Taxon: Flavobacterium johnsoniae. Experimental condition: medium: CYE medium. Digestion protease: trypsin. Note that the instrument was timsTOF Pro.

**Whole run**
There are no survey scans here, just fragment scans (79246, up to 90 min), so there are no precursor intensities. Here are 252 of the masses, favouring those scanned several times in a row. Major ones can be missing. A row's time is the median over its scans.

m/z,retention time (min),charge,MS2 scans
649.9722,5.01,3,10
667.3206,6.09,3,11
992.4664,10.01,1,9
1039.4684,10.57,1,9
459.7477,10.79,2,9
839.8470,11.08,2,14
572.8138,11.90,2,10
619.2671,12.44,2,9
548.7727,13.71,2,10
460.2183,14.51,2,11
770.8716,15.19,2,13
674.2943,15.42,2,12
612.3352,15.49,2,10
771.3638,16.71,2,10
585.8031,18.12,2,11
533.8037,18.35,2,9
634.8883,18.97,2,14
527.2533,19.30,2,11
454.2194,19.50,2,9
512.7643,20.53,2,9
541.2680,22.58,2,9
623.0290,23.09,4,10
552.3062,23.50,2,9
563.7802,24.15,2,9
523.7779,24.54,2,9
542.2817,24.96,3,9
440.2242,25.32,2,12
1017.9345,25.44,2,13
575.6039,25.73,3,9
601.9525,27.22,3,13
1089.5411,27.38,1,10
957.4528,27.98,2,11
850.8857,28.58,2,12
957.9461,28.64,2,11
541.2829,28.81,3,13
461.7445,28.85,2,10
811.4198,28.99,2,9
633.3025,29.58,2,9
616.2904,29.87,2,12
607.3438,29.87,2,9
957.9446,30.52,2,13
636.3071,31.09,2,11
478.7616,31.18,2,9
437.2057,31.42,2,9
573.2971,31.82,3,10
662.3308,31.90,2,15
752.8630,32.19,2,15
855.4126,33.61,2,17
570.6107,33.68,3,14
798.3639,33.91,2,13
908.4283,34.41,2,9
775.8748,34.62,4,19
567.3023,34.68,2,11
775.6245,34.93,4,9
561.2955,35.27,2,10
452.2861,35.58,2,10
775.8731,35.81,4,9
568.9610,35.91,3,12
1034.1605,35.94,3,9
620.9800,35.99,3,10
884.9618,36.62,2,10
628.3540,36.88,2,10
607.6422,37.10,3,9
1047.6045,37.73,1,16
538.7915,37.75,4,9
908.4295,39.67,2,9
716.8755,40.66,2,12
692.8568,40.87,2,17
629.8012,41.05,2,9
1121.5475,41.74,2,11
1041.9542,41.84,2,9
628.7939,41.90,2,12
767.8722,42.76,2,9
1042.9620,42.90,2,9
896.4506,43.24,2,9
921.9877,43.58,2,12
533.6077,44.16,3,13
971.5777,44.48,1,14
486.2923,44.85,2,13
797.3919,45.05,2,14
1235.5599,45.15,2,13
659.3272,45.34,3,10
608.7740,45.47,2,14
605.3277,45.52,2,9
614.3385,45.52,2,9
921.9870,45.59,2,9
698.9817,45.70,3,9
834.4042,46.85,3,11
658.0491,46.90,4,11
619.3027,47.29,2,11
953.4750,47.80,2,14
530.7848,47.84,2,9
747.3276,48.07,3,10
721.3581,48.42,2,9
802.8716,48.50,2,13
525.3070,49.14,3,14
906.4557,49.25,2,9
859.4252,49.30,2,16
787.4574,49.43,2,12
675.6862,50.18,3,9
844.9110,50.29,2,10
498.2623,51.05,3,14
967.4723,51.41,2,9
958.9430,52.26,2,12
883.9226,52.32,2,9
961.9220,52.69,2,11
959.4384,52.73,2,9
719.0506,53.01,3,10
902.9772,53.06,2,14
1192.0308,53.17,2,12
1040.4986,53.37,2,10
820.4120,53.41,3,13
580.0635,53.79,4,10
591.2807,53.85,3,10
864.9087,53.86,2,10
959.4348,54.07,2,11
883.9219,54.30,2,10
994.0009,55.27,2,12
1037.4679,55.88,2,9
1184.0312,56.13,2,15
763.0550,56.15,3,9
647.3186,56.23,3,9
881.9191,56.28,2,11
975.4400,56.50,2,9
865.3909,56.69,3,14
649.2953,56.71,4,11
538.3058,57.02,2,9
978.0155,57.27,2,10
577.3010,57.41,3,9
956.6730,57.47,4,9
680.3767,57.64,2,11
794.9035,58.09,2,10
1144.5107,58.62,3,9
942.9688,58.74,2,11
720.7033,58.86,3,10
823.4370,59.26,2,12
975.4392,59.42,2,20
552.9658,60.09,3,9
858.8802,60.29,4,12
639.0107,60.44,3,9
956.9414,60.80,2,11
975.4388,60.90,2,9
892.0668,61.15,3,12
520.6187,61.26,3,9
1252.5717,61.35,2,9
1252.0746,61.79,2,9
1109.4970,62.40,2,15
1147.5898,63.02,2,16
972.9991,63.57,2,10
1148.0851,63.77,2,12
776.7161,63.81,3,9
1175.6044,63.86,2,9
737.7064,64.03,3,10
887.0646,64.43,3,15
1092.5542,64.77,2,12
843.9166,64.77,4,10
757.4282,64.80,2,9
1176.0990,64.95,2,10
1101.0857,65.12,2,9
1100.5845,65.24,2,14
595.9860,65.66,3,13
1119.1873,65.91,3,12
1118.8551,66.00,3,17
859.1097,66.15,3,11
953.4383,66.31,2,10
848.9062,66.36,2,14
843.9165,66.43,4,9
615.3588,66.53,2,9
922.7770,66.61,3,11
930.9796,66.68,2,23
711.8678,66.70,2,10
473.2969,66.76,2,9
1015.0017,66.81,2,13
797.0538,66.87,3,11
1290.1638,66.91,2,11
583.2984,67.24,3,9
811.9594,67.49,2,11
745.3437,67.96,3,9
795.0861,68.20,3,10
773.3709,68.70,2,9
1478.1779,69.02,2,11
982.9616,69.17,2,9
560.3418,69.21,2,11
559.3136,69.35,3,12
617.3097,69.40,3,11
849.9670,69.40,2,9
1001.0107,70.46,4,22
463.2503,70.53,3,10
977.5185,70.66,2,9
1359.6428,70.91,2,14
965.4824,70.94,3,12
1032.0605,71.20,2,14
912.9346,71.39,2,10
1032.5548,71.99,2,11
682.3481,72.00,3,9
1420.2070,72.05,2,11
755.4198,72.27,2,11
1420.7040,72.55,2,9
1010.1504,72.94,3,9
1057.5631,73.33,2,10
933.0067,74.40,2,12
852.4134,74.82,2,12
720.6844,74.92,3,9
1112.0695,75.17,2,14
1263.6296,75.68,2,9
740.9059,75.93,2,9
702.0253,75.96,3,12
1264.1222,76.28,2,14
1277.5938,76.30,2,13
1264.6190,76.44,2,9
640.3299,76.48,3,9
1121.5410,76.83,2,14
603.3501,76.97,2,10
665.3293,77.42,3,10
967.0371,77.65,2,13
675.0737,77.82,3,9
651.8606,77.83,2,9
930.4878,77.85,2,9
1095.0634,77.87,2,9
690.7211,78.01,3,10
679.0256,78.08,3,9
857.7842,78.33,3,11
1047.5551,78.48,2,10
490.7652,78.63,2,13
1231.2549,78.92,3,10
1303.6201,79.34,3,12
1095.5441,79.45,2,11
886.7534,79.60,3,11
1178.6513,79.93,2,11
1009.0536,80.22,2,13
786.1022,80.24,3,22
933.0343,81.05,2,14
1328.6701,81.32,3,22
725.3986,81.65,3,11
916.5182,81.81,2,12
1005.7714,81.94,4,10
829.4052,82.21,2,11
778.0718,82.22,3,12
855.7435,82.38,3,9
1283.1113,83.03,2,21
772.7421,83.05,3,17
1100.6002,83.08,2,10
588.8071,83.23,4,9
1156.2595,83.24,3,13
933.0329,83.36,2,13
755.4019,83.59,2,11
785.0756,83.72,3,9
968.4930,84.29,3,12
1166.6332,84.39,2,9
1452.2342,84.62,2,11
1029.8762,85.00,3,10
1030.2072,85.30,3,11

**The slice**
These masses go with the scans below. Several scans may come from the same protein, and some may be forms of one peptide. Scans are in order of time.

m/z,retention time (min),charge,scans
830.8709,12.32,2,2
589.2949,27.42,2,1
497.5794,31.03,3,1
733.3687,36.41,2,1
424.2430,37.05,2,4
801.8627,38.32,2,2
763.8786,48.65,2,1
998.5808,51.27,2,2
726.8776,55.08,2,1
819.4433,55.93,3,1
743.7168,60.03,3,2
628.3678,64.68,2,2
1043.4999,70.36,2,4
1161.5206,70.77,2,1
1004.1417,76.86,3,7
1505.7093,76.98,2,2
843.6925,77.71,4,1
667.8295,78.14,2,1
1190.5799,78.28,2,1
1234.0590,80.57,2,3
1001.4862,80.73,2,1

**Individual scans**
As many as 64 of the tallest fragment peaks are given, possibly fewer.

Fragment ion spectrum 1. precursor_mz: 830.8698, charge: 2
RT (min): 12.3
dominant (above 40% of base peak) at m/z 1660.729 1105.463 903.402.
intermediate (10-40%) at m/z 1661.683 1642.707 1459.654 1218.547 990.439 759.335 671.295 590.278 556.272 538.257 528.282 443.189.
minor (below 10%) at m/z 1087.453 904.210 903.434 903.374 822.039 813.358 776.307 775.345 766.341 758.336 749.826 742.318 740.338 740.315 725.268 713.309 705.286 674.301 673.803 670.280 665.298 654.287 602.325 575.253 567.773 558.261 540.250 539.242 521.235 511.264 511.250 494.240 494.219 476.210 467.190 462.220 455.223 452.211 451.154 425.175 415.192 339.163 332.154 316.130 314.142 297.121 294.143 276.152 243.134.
Ranking:
1. EANQIDSPSEQGEEK (prob. 0.99)
Interpreted peaks: 276.152 -> y2, 297.121 -> b3-H2O, 415.192 -> a4, 425.175 -> b4-H2O, 443.189 -> b4, 452.211 -> y8^2+, 462.220 -> y4, 538.257 -> b5-H2O, 539.242 -> b5-NH3, 556.272 -> b5, 590.278 -> y5, 665.298 -> y12-NH3^2+, 671.295 -> b6, 673.803 -> y12^2+, 674.301 -> y12^2+ 13C, 740.315 -> b7-H2O, 758.336 -> b7, 766.341 -> y14^2+, 903.402 -> y8, 990.439 -> y9, 1087.453 -> y10-H2O, 1105.463 -> y10, 1218.547 -> y11, 1660.729 -> precursor

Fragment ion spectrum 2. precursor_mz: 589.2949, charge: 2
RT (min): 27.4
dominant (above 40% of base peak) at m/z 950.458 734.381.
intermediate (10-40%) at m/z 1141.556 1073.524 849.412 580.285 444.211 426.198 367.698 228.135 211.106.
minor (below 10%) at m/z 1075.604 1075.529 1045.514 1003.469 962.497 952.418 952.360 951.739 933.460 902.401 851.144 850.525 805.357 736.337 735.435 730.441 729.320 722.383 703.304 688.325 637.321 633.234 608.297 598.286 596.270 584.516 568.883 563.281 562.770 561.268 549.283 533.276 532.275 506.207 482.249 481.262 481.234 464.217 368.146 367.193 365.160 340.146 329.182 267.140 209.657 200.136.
Ranking:
1. NLTDPGVNGYK (prob. 0.99)
Interpreted peaks: 200.136 -> a2, 211.106 -> b2-NH3, 228.135 -> b2, 329.182 -> b3, 367.193 -> y3, 367.698 -> y7^2+, 426.198 -> b4-H2O, 444.211 -> b4, 464.217 -> y4-NH3, 481.234 -> y4, 532.275 -> y10^2+, 563.281 -> y5-NH3, 580.285 -> precursor-H2O^2+, 598.286 -> b6, 637.321 -> y6, 734.381 -> y7, 849.412 -> y8, 950.458 -> y9, 1045.514 -> y10-H2O

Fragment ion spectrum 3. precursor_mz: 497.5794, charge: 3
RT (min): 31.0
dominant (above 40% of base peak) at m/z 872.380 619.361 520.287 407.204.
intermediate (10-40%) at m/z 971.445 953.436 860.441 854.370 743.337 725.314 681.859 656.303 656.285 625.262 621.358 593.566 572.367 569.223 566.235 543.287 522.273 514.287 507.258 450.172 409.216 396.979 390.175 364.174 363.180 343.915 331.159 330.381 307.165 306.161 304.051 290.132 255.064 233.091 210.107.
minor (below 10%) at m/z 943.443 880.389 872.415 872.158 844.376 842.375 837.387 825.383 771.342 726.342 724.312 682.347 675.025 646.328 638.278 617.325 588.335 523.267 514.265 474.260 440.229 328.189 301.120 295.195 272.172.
Ranking:
1. EARPSDSEVLTMR (prob. 0.99)
Interpreted peaks: 306.161 -> y2, 407.204 -> y3, 409.216 -> y7-H2O^2+, 520.287 -> y4, 523.267 -> b5-H2O, 619.361 -> y5, 656.303 -> b6, 725.314 -> b7-H2O, 743.337 -> b7, 854.370 -> b8-H2O, 872.380 -> b8, 953.436 -> b9-H2O, 971.445 -> b9

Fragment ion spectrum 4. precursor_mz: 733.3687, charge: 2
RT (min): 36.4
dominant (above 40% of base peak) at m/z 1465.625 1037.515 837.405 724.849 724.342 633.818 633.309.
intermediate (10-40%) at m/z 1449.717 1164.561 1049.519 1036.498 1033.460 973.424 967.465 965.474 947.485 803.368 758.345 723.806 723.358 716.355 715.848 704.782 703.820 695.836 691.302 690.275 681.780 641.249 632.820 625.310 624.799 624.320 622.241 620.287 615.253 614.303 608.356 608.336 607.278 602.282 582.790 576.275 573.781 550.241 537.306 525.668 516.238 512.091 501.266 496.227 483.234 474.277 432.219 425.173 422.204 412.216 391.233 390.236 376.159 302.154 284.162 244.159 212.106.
Ranking:
1. SLTQAQNDAFGVSK (prob. 0.99)
Interpreted peaks: 284.162 -> b3-H2O, 390.236 -> y4, 412.216 -> b4-H2O, 483.234 -> y9^2+, 501.266 -> b5, 537.306 -> y5, 573.781 -> y11-H2O^2+, 582.790 -> y11^2+, 608.336 -> y6, 624.799 -> y12-NH3^2+, 633.309 -> y12^2+, 723.358 -> y7, 724.849 -> precursor-NH3^2+, 837.405 -> y8, 965.474 -> y9, 1036.498 -> y10, 1164.561 -> y11

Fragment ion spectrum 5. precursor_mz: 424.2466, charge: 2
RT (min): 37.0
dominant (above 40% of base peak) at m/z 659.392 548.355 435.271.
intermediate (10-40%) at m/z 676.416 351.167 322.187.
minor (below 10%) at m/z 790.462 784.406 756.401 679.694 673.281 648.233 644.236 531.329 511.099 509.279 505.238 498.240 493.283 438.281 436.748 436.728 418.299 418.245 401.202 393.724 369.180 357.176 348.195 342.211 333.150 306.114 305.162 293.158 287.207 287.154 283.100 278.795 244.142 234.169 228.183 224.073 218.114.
Ranking:
1. GNQILFR (prob. 0.90)
Interpreted peaks: 283.100 -> b3-NH3, 305.162 -> y2-NH3, 322.187 -> y2, 418.245 -> y3-NH3, 435.271 -> y3, 531.329 -> y4-NH3, 548.355 -> y4, 659.392 -> y5-NH3, 676.416 -> y5, 790.462 -> y6

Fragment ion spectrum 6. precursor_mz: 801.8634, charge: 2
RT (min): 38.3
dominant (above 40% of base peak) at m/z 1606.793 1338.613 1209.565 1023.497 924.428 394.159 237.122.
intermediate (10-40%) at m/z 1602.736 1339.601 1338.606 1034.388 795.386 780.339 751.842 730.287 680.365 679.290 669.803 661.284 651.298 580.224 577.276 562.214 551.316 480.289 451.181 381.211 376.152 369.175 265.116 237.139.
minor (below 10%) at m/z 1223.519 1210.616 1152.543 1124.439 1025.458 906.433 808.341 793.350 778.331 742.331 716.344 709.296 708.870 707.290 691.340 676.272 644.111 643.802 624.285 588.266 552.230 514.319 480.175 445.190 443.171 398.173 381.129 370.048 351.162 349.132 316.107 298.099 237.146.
Ranking:
1. TYEGEVEDEAVYAK (prob. 0.99)
Interpreted peaks: 237.122 -> a2, 265.116 -> b2, 376.152 -> b3-H2O, 381.211 -> y3, 394.159 -> b3, 451.181 -> b4, 480.289 -> y4, 551.316 -> y5, 552.230 -> a5, 562.214 -> b5-H2O, 580.224 -> b5, 651.298 -> a6, 661.284 -> b6-H2O, 669.803 -> y12^2+, 679.290 -> b6, 680.365 -> y6, 742.331 -> y13-H2O^2+, 780.339 -> a7, 793.350 -> precursor-NH3^2+, 795.386 -> y7, 808.341 -> b7, 906.433 -> y8-H2O, 924.428 -> y8, 1023.497 -> y9, 1034.388 -> b9-H2O, 1152.543 -> y10, 1209.565 -> y11, 1338.606 -> y12, 1339.601 -> y12 13C

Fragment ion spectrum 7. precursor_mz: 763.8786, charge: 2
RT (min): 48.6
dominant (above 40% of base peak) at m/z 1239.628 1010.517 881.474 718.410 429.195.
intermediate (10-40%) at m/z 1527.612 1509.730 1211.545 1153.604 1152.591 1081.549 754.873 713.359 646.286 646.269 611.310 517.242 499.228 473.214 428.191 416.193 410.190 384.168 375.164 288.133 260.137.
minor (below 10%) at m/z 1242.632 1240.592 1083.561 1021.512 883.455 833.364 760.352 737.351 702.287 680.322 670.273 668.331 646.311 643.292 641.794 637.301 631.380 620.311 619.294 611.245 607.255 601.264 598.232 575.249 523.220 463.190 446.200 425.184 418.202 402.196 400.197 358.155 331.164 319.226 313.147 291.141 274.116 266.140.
Ranking:
1. TWSAAEYSTNVAVK (prob. 0.99)
Interpreted peaks: 260.137 -> a2, 274.116 -> int WS, 288.133 -> b2, 375.164 -> b3, 402.196 -> int STNV, 416.193 -> int WSAA, 428.191 -> b4-H2O, 446.200 -> b4, 499.228 -> b5-H2O, 517.242 -> b5, 611.310 -> y12-H2O^2+, 620.311 -> y12^2+, 631.380 -> y6, 646.286 -> b6, 713.359 -> y13^2+, 718.410 -> y7, 754.873 -> precursor-H2O^2+, 881.474 -> y8, 1010.517 -> y9, 1081.549 -> y10, 1152.591 -> y11, 1153.604 -> y11 13C, 1239.628 -> y12

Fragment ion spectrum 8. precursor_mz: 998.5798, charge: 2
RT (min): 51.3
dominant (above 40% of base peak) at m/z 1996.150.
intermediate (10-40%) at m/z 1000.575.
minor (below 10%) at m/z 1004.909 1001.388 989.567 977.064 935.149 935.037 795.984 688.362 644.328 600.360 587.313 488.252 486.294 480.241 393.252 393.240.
Ranking:
1. YNPLVTPKPGTTLKPELK (prob. 0.60)
2. other (prob. 0.40)
Interpreted peaks: 486.294 -> y4, 488.252 -> b4, 587.313 -> b5, 688.362 -> b6, 989.567 -> precursor-H2O^2+, 1996.150 -> precursor

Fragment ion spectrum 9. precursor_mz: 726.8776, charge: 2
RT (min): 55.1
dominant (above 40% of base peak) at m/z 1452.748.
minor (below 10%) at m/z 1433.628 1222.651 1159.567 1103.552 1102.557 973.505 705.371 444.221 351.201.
Ranking:
1. TEGRPYGVIEGFK (prob. 0.90)
Interpreted peaks: 351.201 -> y3, 444.221 -> b4, 973.505 -> b9, 1102.557 -> b10, 1103.552 -> b10 13C, 1159.567 -> b11, 1222.651 -> y11, 1452.748 -> precursor

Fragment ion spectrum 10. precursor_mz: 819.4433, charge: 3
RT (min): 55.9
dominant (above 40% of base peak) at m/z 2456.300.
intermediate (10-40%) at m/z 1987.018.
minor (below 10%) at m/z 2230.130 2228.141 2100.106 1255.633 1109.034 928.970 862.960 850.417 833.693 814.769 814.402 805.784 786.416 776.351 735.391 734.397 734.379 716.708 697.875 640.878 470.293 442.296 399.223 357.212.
Ranking:
1. VKEIPEELGGKVNLTDPGVNGYK (prob. 0.60)
2. other (prob. 0.40)
Interpreted peaks: 357.212 -> b3, 470.293 -> b4, 734.379 -> y7, 786.416 -> y22^3+, 1987.018 -> y19, 2100.106 -> y20, 2456.300 -> precursor

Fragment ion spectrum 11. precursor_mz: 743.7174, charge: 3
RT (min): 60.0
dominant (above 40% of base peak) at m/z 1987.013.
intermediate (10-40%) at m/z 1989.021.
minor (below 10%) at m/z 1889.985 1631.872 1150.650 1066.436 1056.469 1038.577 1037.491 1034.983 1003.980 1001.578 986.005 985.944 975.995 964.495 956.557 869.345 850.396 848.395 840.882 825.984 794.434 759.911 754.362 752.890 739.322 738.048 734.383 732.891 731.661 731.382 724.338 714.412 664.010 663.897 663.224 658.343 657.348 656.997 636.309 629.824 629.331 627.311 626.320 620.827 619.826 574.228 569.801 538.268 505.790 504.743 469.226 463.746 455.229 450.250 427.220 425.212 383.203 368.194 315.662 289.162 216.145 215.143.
Ranking:
1. EIPEELGGKVNLTDPGVNGYK (prob. 0.90)
Interpreted peaks: 215.143 -> a2, 368.194 -> int PGVN, 425.212 -> y8^2+, 427.220 -> int LTDP, 469.226 -> b4, 629.824 -> y12-H2O^2+, 731.382 -> y14^2+, 734.383 -> y7, 738.048 -> precursor-NH3^3+, 759.911 -> y15^2+, 1631.872 -> y16, 1889.985 -> y18, 1987.013 -> y19

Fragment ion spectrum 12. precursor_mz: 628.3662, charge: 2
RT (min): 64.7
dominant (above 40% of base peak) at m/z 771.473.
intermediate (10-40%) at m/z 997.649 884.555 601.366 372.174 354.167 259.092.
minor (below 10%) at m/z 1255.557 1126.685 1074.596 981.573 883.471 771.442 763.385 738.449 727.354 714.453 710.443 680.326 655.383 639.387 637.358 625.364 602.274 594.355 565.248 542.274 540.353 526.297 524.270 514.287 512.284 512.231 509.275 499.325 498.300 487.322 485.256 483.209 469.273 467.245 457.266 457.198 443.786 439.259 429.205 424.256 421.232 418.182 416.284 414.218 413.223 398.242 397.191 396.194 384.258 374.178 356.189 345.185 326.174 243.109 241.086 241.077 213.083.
Ranking:
1. EELIGINAGIVK (prob. 0.99)
Interpreted peaks: 241.086 -> b2-H2O, 243.109 -> int NAG, 259.092 -> b2, 354.167 -> b3-H2O, 372.174 -> b3, 398.242 -> int IGIN, 416.284 -> y4, 457.266 -> a4, 467.245 -> b4-H2O, 485.256 -> b4, 487.322 -> y5, 499.325 -> y10^2+, 514.287 -> a5, 524.270 -> b5-H2O, 542.274 -> b5, 601.366 -> y6, 637.358 -> b6-H2O, 714.453 -> y7, 771.473 -> y8, 884.555 -> y9, 997.649 -> y10, 1126.685 -> y11

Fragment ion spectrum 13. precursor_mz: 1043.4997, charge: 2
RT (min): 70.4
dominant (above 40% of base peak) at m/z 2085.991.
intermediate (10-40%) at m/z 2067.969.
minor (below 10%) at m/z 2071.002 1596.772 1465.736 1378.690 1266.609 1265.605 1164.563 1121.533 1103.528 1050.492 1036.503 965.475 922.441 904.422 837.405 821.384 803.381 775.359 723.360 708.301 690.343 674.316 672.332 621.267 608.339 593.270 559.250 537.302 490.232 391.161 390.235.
Relative to scan 4, the neutral mass is about 620.26 Da heavier. Recurring here: scan 4's y4, y5, y6, y7, y8, y9, y10 and y11. Shifted by that mass: scan 4's b5 to 1121.533 (b11 here).
Ranking:
1. FGGEVMSLTQAQNDAFGVSK (prob. 0.99)
Interpreted peaks: 390.235 -> y4, 391.161 -> b4, 490.232 -> b5, 537.302 -> y5, 593.270 -> a6, 608.339 -> y6, 621.267 -> b6, 708.301 -> b7, 723.360 -> y7, 803.381 -> b8-H2O, 821.384 -> b8, 837.405 -> y8, 904.422 -> b9-H2O, 922.441 -> b9, 965.475 -> y9, 1036.503 -> y10, 1050.492 -> b10, 1103.528 -> b11-H2O, 1121.533 -> b11, 1164.563 -> y11, 1265.605 -> y12, 1266.609 -> y12 13C, 1378.690 -> y13, 1465.736 -> y14, 1596.772 -> y15, 2085.991 -> precursor

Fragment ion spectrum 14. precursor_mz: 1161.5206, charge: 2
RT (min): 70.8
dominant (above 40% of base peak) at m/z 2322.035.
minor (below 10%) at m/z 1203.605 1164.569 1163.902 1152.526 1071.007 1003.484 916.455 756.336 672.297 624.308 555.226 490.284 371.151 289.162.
Ranking:
1. MPDGTAVTTMDAQSYYTTVGGR (prob. 0.60)
2. other (prob. 0.40)
Interpreted peaks: 289.162 -> y3, 555.226 -> b6-H2O, 672.297 -> b7, 916.455 -> y8, 1003.484 -> y9, 1152.526 -> precursor-H2O^2+, 2322.035 -> precursor

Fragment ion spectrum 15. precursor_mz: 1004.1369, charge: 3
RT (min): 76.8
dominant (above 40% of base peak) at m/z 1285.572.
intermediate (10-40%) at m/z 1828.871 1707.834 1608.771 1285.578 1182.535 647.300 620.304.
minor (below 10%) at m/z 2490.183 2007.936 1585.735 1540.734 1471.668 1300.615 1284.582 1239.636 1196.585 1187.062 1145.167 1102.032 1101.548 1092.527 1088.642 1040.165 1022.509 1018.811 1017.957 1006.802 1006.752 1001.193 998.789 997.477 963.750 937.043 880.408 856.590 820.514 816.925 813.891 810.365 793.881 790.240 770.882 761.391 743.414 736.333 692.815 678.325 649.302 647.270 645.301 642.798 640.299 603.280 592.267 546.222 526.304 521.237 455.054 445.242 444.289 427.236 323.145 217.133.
Ranking:
1. GTYAQVGNDIYPFISVPTNYYPN(+0.98)GSGSK (prob. 0.80)
2. other (prob. 0.20)
Interpreted peaks: 445.242 -> int PFIS, 521.237 -> b5, 603.280 -> b6-NH3, 620.304 -> b6, 647.300 -> y7, 692.815 -> y13^2+, 736.333 -> y14^2+, 810.365 -> y8, 1102.032 -> y20-NH3^2+, 1182.535 -> b11, 1187.062 -> y22-H2O^2+, 1285.572 -> y12, 1300.615 -> y24-H2O^2+, 1471.668 -> y14, 1608.771 -> b15-H2O, 1707.834 -> b16-H2O, 1828.871 -> y17, 2490.183 -> y23

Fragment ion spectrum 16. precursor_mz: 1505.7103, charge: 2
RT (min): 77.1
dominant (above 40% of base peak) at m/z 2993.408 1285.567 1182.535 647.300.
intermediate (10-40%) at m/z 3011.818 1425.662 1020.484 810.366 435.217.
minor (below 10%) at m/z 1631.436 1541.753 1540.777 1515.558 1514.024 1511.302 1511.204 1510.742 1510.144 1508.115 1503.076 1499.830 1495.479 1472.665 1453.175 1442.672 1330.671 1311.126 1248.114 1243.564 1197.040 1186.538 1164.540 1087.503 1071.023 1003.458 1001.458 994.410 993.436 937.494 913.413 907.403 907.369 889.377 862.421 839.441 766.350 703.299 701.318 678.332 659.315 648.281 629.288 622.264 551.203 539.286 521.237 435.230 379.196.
Ranking:
1. GTYAQVGNDIYPFISVPTNYYPN(+0.98)GSGSK (prob. 0.55)
2. other (prob. 0.45)
Interpreted peaks: 435.217 -> y5, 521.237 -> b5, 629.288 -> y7-H2O, 647.300 -> y7, 659.315 -> b7-H2O, 810.366 -> y8, 889.377 -> b9-NH3, 1001.458 -> b10-H2O, 1164.540 -> b11-H2O, 1182.535 -> b11, 1285.567 -> y12

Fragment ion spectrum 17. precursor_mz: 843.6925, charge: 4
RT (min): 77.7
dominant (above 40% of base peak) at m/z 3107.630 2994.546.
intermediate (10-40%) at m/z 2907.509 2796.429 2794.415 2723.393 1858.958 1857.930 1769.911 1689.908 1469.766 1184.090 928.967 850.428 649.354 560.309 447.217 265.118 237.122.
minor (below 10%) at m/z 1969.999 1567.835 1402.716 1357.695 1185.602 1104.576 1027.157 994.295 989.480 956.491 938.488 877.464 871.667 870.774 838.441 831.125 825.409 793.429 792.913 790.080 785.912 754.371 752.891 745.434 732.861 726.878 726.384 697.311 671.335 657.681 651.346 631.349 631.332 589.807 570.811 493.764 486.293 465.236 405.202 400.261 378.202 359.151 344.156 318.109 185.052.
Ranking:
1. TYLSLALDKPANDISAMVIGGHGDTTMIPLTR (prob. 0.90)
Interpreted peaks: 237.122 -> a2, 265.118 -> b2, 378.202 -> b3, 447.217 -> b4-H2O, 465.236 -> b4, 560.309 -> b5-H2O, 631.349 -> b6-H2O, 649.354 -> b6, 792.913 -> b15-H2O^2+, 870.774 -> y25^3+, 877.464 -> b8, 928.967 -> y18^2+, 1104.576 -> y10, 1184.090 -> y23^2+, 1402.716 -> b13, 1567.835 -> y15, 1769.911 -> y17, 1969.999 -> y19, 2723.393 -> y26, 2794.415 -> y27, 2907.509 -> y28, 2994.546 -> y29, 3107.630 -> y30

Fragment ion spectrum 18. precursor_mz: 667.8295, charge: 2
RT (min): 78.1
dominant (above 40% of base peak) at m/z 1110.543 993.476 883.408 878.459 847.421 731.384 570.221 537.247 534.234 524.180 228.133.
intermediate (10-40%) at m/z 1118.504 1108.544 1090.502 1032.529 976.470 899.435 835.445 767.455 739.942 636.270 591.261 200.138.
Ranking:
1. NLNFDYFFVR (prob. 0.90)
Interpreted peaks: 200.138 -> a2, 228.133 -> b2, 731.384 -> y5, 976.470 -> y7-NH3, 993.476 -> y7, 1090.502 -> y8-NH3

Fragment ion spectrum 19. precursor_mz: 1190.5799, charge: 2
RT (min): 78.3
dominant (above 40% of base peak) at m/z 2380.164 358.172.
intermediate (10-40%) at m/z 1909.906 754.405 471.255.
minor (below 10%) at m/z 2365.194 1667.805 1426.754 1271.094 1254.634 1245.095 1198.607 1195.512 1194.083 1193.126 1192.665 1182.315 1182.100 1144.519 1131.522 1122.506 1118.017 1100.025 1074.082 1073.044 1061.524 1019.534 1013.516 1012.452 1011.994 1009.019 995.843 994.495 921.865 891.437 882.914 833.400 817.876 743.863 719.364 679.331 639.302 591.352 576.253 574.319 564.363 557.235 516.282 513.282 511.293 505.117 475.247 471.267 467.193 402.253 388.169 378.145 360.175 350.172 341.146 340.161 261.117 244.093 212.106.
Ranking:
1. SKYVIYFNDLDGSYLMIPNQ (prob. 0.90)
Interpreted peaks: 244.093 -> y2-NH3, 261.117 -> y2, 340.161 -> y3-H2O, 341.146 -> y3-NH3, 358.172 -> y3, 471.255 -> y4, 574.319 -> b5-NH3, 591.352 -> b5, 754.405 -> b6, 833.400 -> b14^2+, 1011.994 -> b17^2+, 1909.906 -> b16

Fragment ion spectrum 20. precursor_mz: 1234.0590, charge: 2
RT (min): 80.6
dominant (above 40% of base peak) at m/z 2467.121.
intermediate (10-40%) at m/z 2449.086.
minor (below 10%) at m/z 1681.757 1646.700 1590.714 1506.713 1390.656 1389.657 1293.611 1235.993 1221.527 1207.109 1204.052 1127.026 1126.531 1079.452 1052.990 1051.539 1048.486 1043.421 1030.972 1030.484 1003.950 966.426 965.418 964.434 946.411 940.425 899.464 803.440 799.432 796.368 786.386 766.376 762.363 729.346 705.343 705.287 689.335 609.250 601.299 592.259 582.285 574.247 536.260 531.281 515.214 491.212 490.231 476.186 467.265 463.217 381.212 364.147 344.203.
Ranking:
1. TDFVELGN(+0.98)SNPDFMLGFSNSFK (prob. 0.95)
Interpreted peaks: 364.147 -> b3, 381.212 -> y3, 463.217 -> b4, 491.212 -> int DFVE, 574.247 -> b5-H2O, 582.285 -> y5, 592.259 -> b5, 705.343 -> b6, 729.346 -> y6, 762.363 -> b7, 786.386 -> y7, 899.464 -> y8, 946.411 -> b9-H2O, 964.434 -> b9, 1030.484 -> y9, 1389.657 -> y12, 1590.714 -> y14, 1681.757 -> b15, 2467.121 -> precursor

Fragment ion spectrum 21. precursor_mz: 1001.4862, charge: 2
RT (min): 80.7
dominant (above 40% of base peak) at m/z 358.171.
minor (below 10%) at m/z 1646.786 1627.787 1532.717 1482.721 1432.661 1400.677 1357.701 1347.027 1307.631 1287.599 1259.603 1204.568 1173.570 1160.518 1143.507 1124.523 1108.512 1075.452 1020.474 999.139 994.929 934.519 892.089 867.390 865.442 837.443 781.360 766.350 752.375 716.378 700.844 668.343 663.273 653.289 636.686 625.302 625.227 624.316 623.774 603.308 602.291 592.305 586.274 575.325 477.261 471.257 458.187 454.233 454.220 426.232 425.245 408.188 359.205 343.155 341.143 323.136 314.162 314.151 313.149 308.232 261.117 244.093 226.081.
Against scan 19, this peptide measures about 378.19 Da lighter. The peaks in common include scan 19's y2, y3 and y4.
Ranking:
1. VIYFNDLDGSYLMIPNQ (prob. 0.99)
Interpreted peaks: 244.093 -> y2-NH3, 261.117 -> y2, 341.143 -> y3-NH3, 358.171 -> y3, 454.233 -> y4-NH3, 458.187 -> int NDLD, 471.257 -> y4, 602.291 -> y5, 752.375 -> b6, 837.443 -> a7, 865.442 -> b7, 1020.474 -> b9-NH3, 1124.523 -> b10, 1287.599 -> b11, 1400.677 -> b12, 1627.787 -> b14-NH3

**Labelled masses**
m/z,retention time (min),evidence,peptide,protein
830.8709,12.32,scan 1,EANQIDSPSEQGEEK,pnp
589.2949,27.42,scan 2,NLTDPGVNGYK,SusC-like TonB-dependent receptor (A5FB67)
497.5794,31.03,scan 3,EARPSDSEVLTMR,pnp
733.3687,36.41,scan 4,SLTQAQNDAFGVSK,SusC-like TonB-dependent receptor (A5FB67)
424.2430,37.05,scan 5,GNQILFR,Hypothetical lipoprotein (A5FK33)
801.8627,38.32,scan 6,TYEGEVEDEAVYAK,pnp
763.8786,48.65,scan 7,TWSAAEYSTNVAVK,Hypothetical lipoprotein (A5FK33)
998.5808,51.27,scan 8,YNPLVTPKPGTTLKPELK (uncertain),"SusC-like TonB-dependent receptor (A5FB67), if the peptide is right"
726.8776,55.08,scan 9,TEGRPYGVIEGFK,SusC-like TonB-dependent receptor (A5FB67)
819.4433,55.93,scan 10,VKEIPEELGGKVNLTDPGVNGYK (uncertain),"SusC-like TonB-dependent receptor (A5FB67), if the peptide is right"
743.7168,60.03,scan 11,EIPEELGGKVNLTDPGVNGYK,SusC-like TonB-dependent receptor (A5FB67)
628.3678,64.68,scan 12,EELIGINAGIVK,mdh
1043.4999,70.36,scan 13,FGGEVMSLTQAQNDAFGVSK,SusC-like TonB-dependent receptor (A5FB67)
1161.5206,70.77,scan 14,MPDGTAVTTMDAQSYYTTVGGR (uncertain),"SusC-like TonB-dependent receptor (A5FB67), if the peptide is right"
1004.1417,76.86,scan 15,GTYAQVGNDIYPFISVPTNYYPN(+0.98)GSGSK (uncertain),"SusC-like TonB-dependent receptor (A5FB67), if the peptide is right"
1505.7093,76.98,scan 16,GTYAQVGNDIYPFISVPTNYYPN(+0.98)GSGSK (uncertain),"SusC-like TonB-dependent receptor (A5FB67), if the peptide is right"
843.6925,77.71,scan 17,TYLSLALDKPANDISAMVIGGHGDTTMIPLTR,mdh
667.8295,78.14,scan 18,NLNFDYFFVR,Cytokinin riboside 5'-monophosphate phosphoribohydrolase (A5FBB5)
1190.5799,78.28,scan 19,SKYVIYFNDLDGSYLMIPNQ,Hypothetical lipoprotein (A5FK33)
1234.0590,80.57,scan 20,TDFVELGN(+0.98)SNPDFMLGFSNSFK,SusC-like TonB-dependent receptor (A5FB67)
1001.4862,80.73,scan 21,VIYFNDLDGSYLMIPNQ,Hypothetical lipoprotein (A5FK33)

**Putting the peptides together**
- Scans 1, 3 and 6: 3 peptides of Polyribonucleotide nucleotidyltransferase (pnp, A5FJZ1). These scans cover residues 83-95, 235-248 and 368-382 of its 714 residues.
- Scans 2, 4, 9, 11, 13 and 20: 6 peptides of SusC-like TonB-dependent receptor (Fjoh_4559, A5FB67). These scans cover residues 774-794, 798-810, 830-851 and 865-884 of its 1010 residues. Scans 8, 10, 14, 15 and 16 may belong here too.
- Scans 5, 7, 19 and 21: 4 peptides of Hypothetical lipoprotein (Fjoh_1407, A5FK33). These scans cover residues 62-75, 181-187 and 347-366 of its 366 residues.
- Scans 12 and 17: 2 peptides of Malate dehydrogenase (mdh, A5FHP3). These scans cover residues 89-100 and 154-185 of its 311 residues.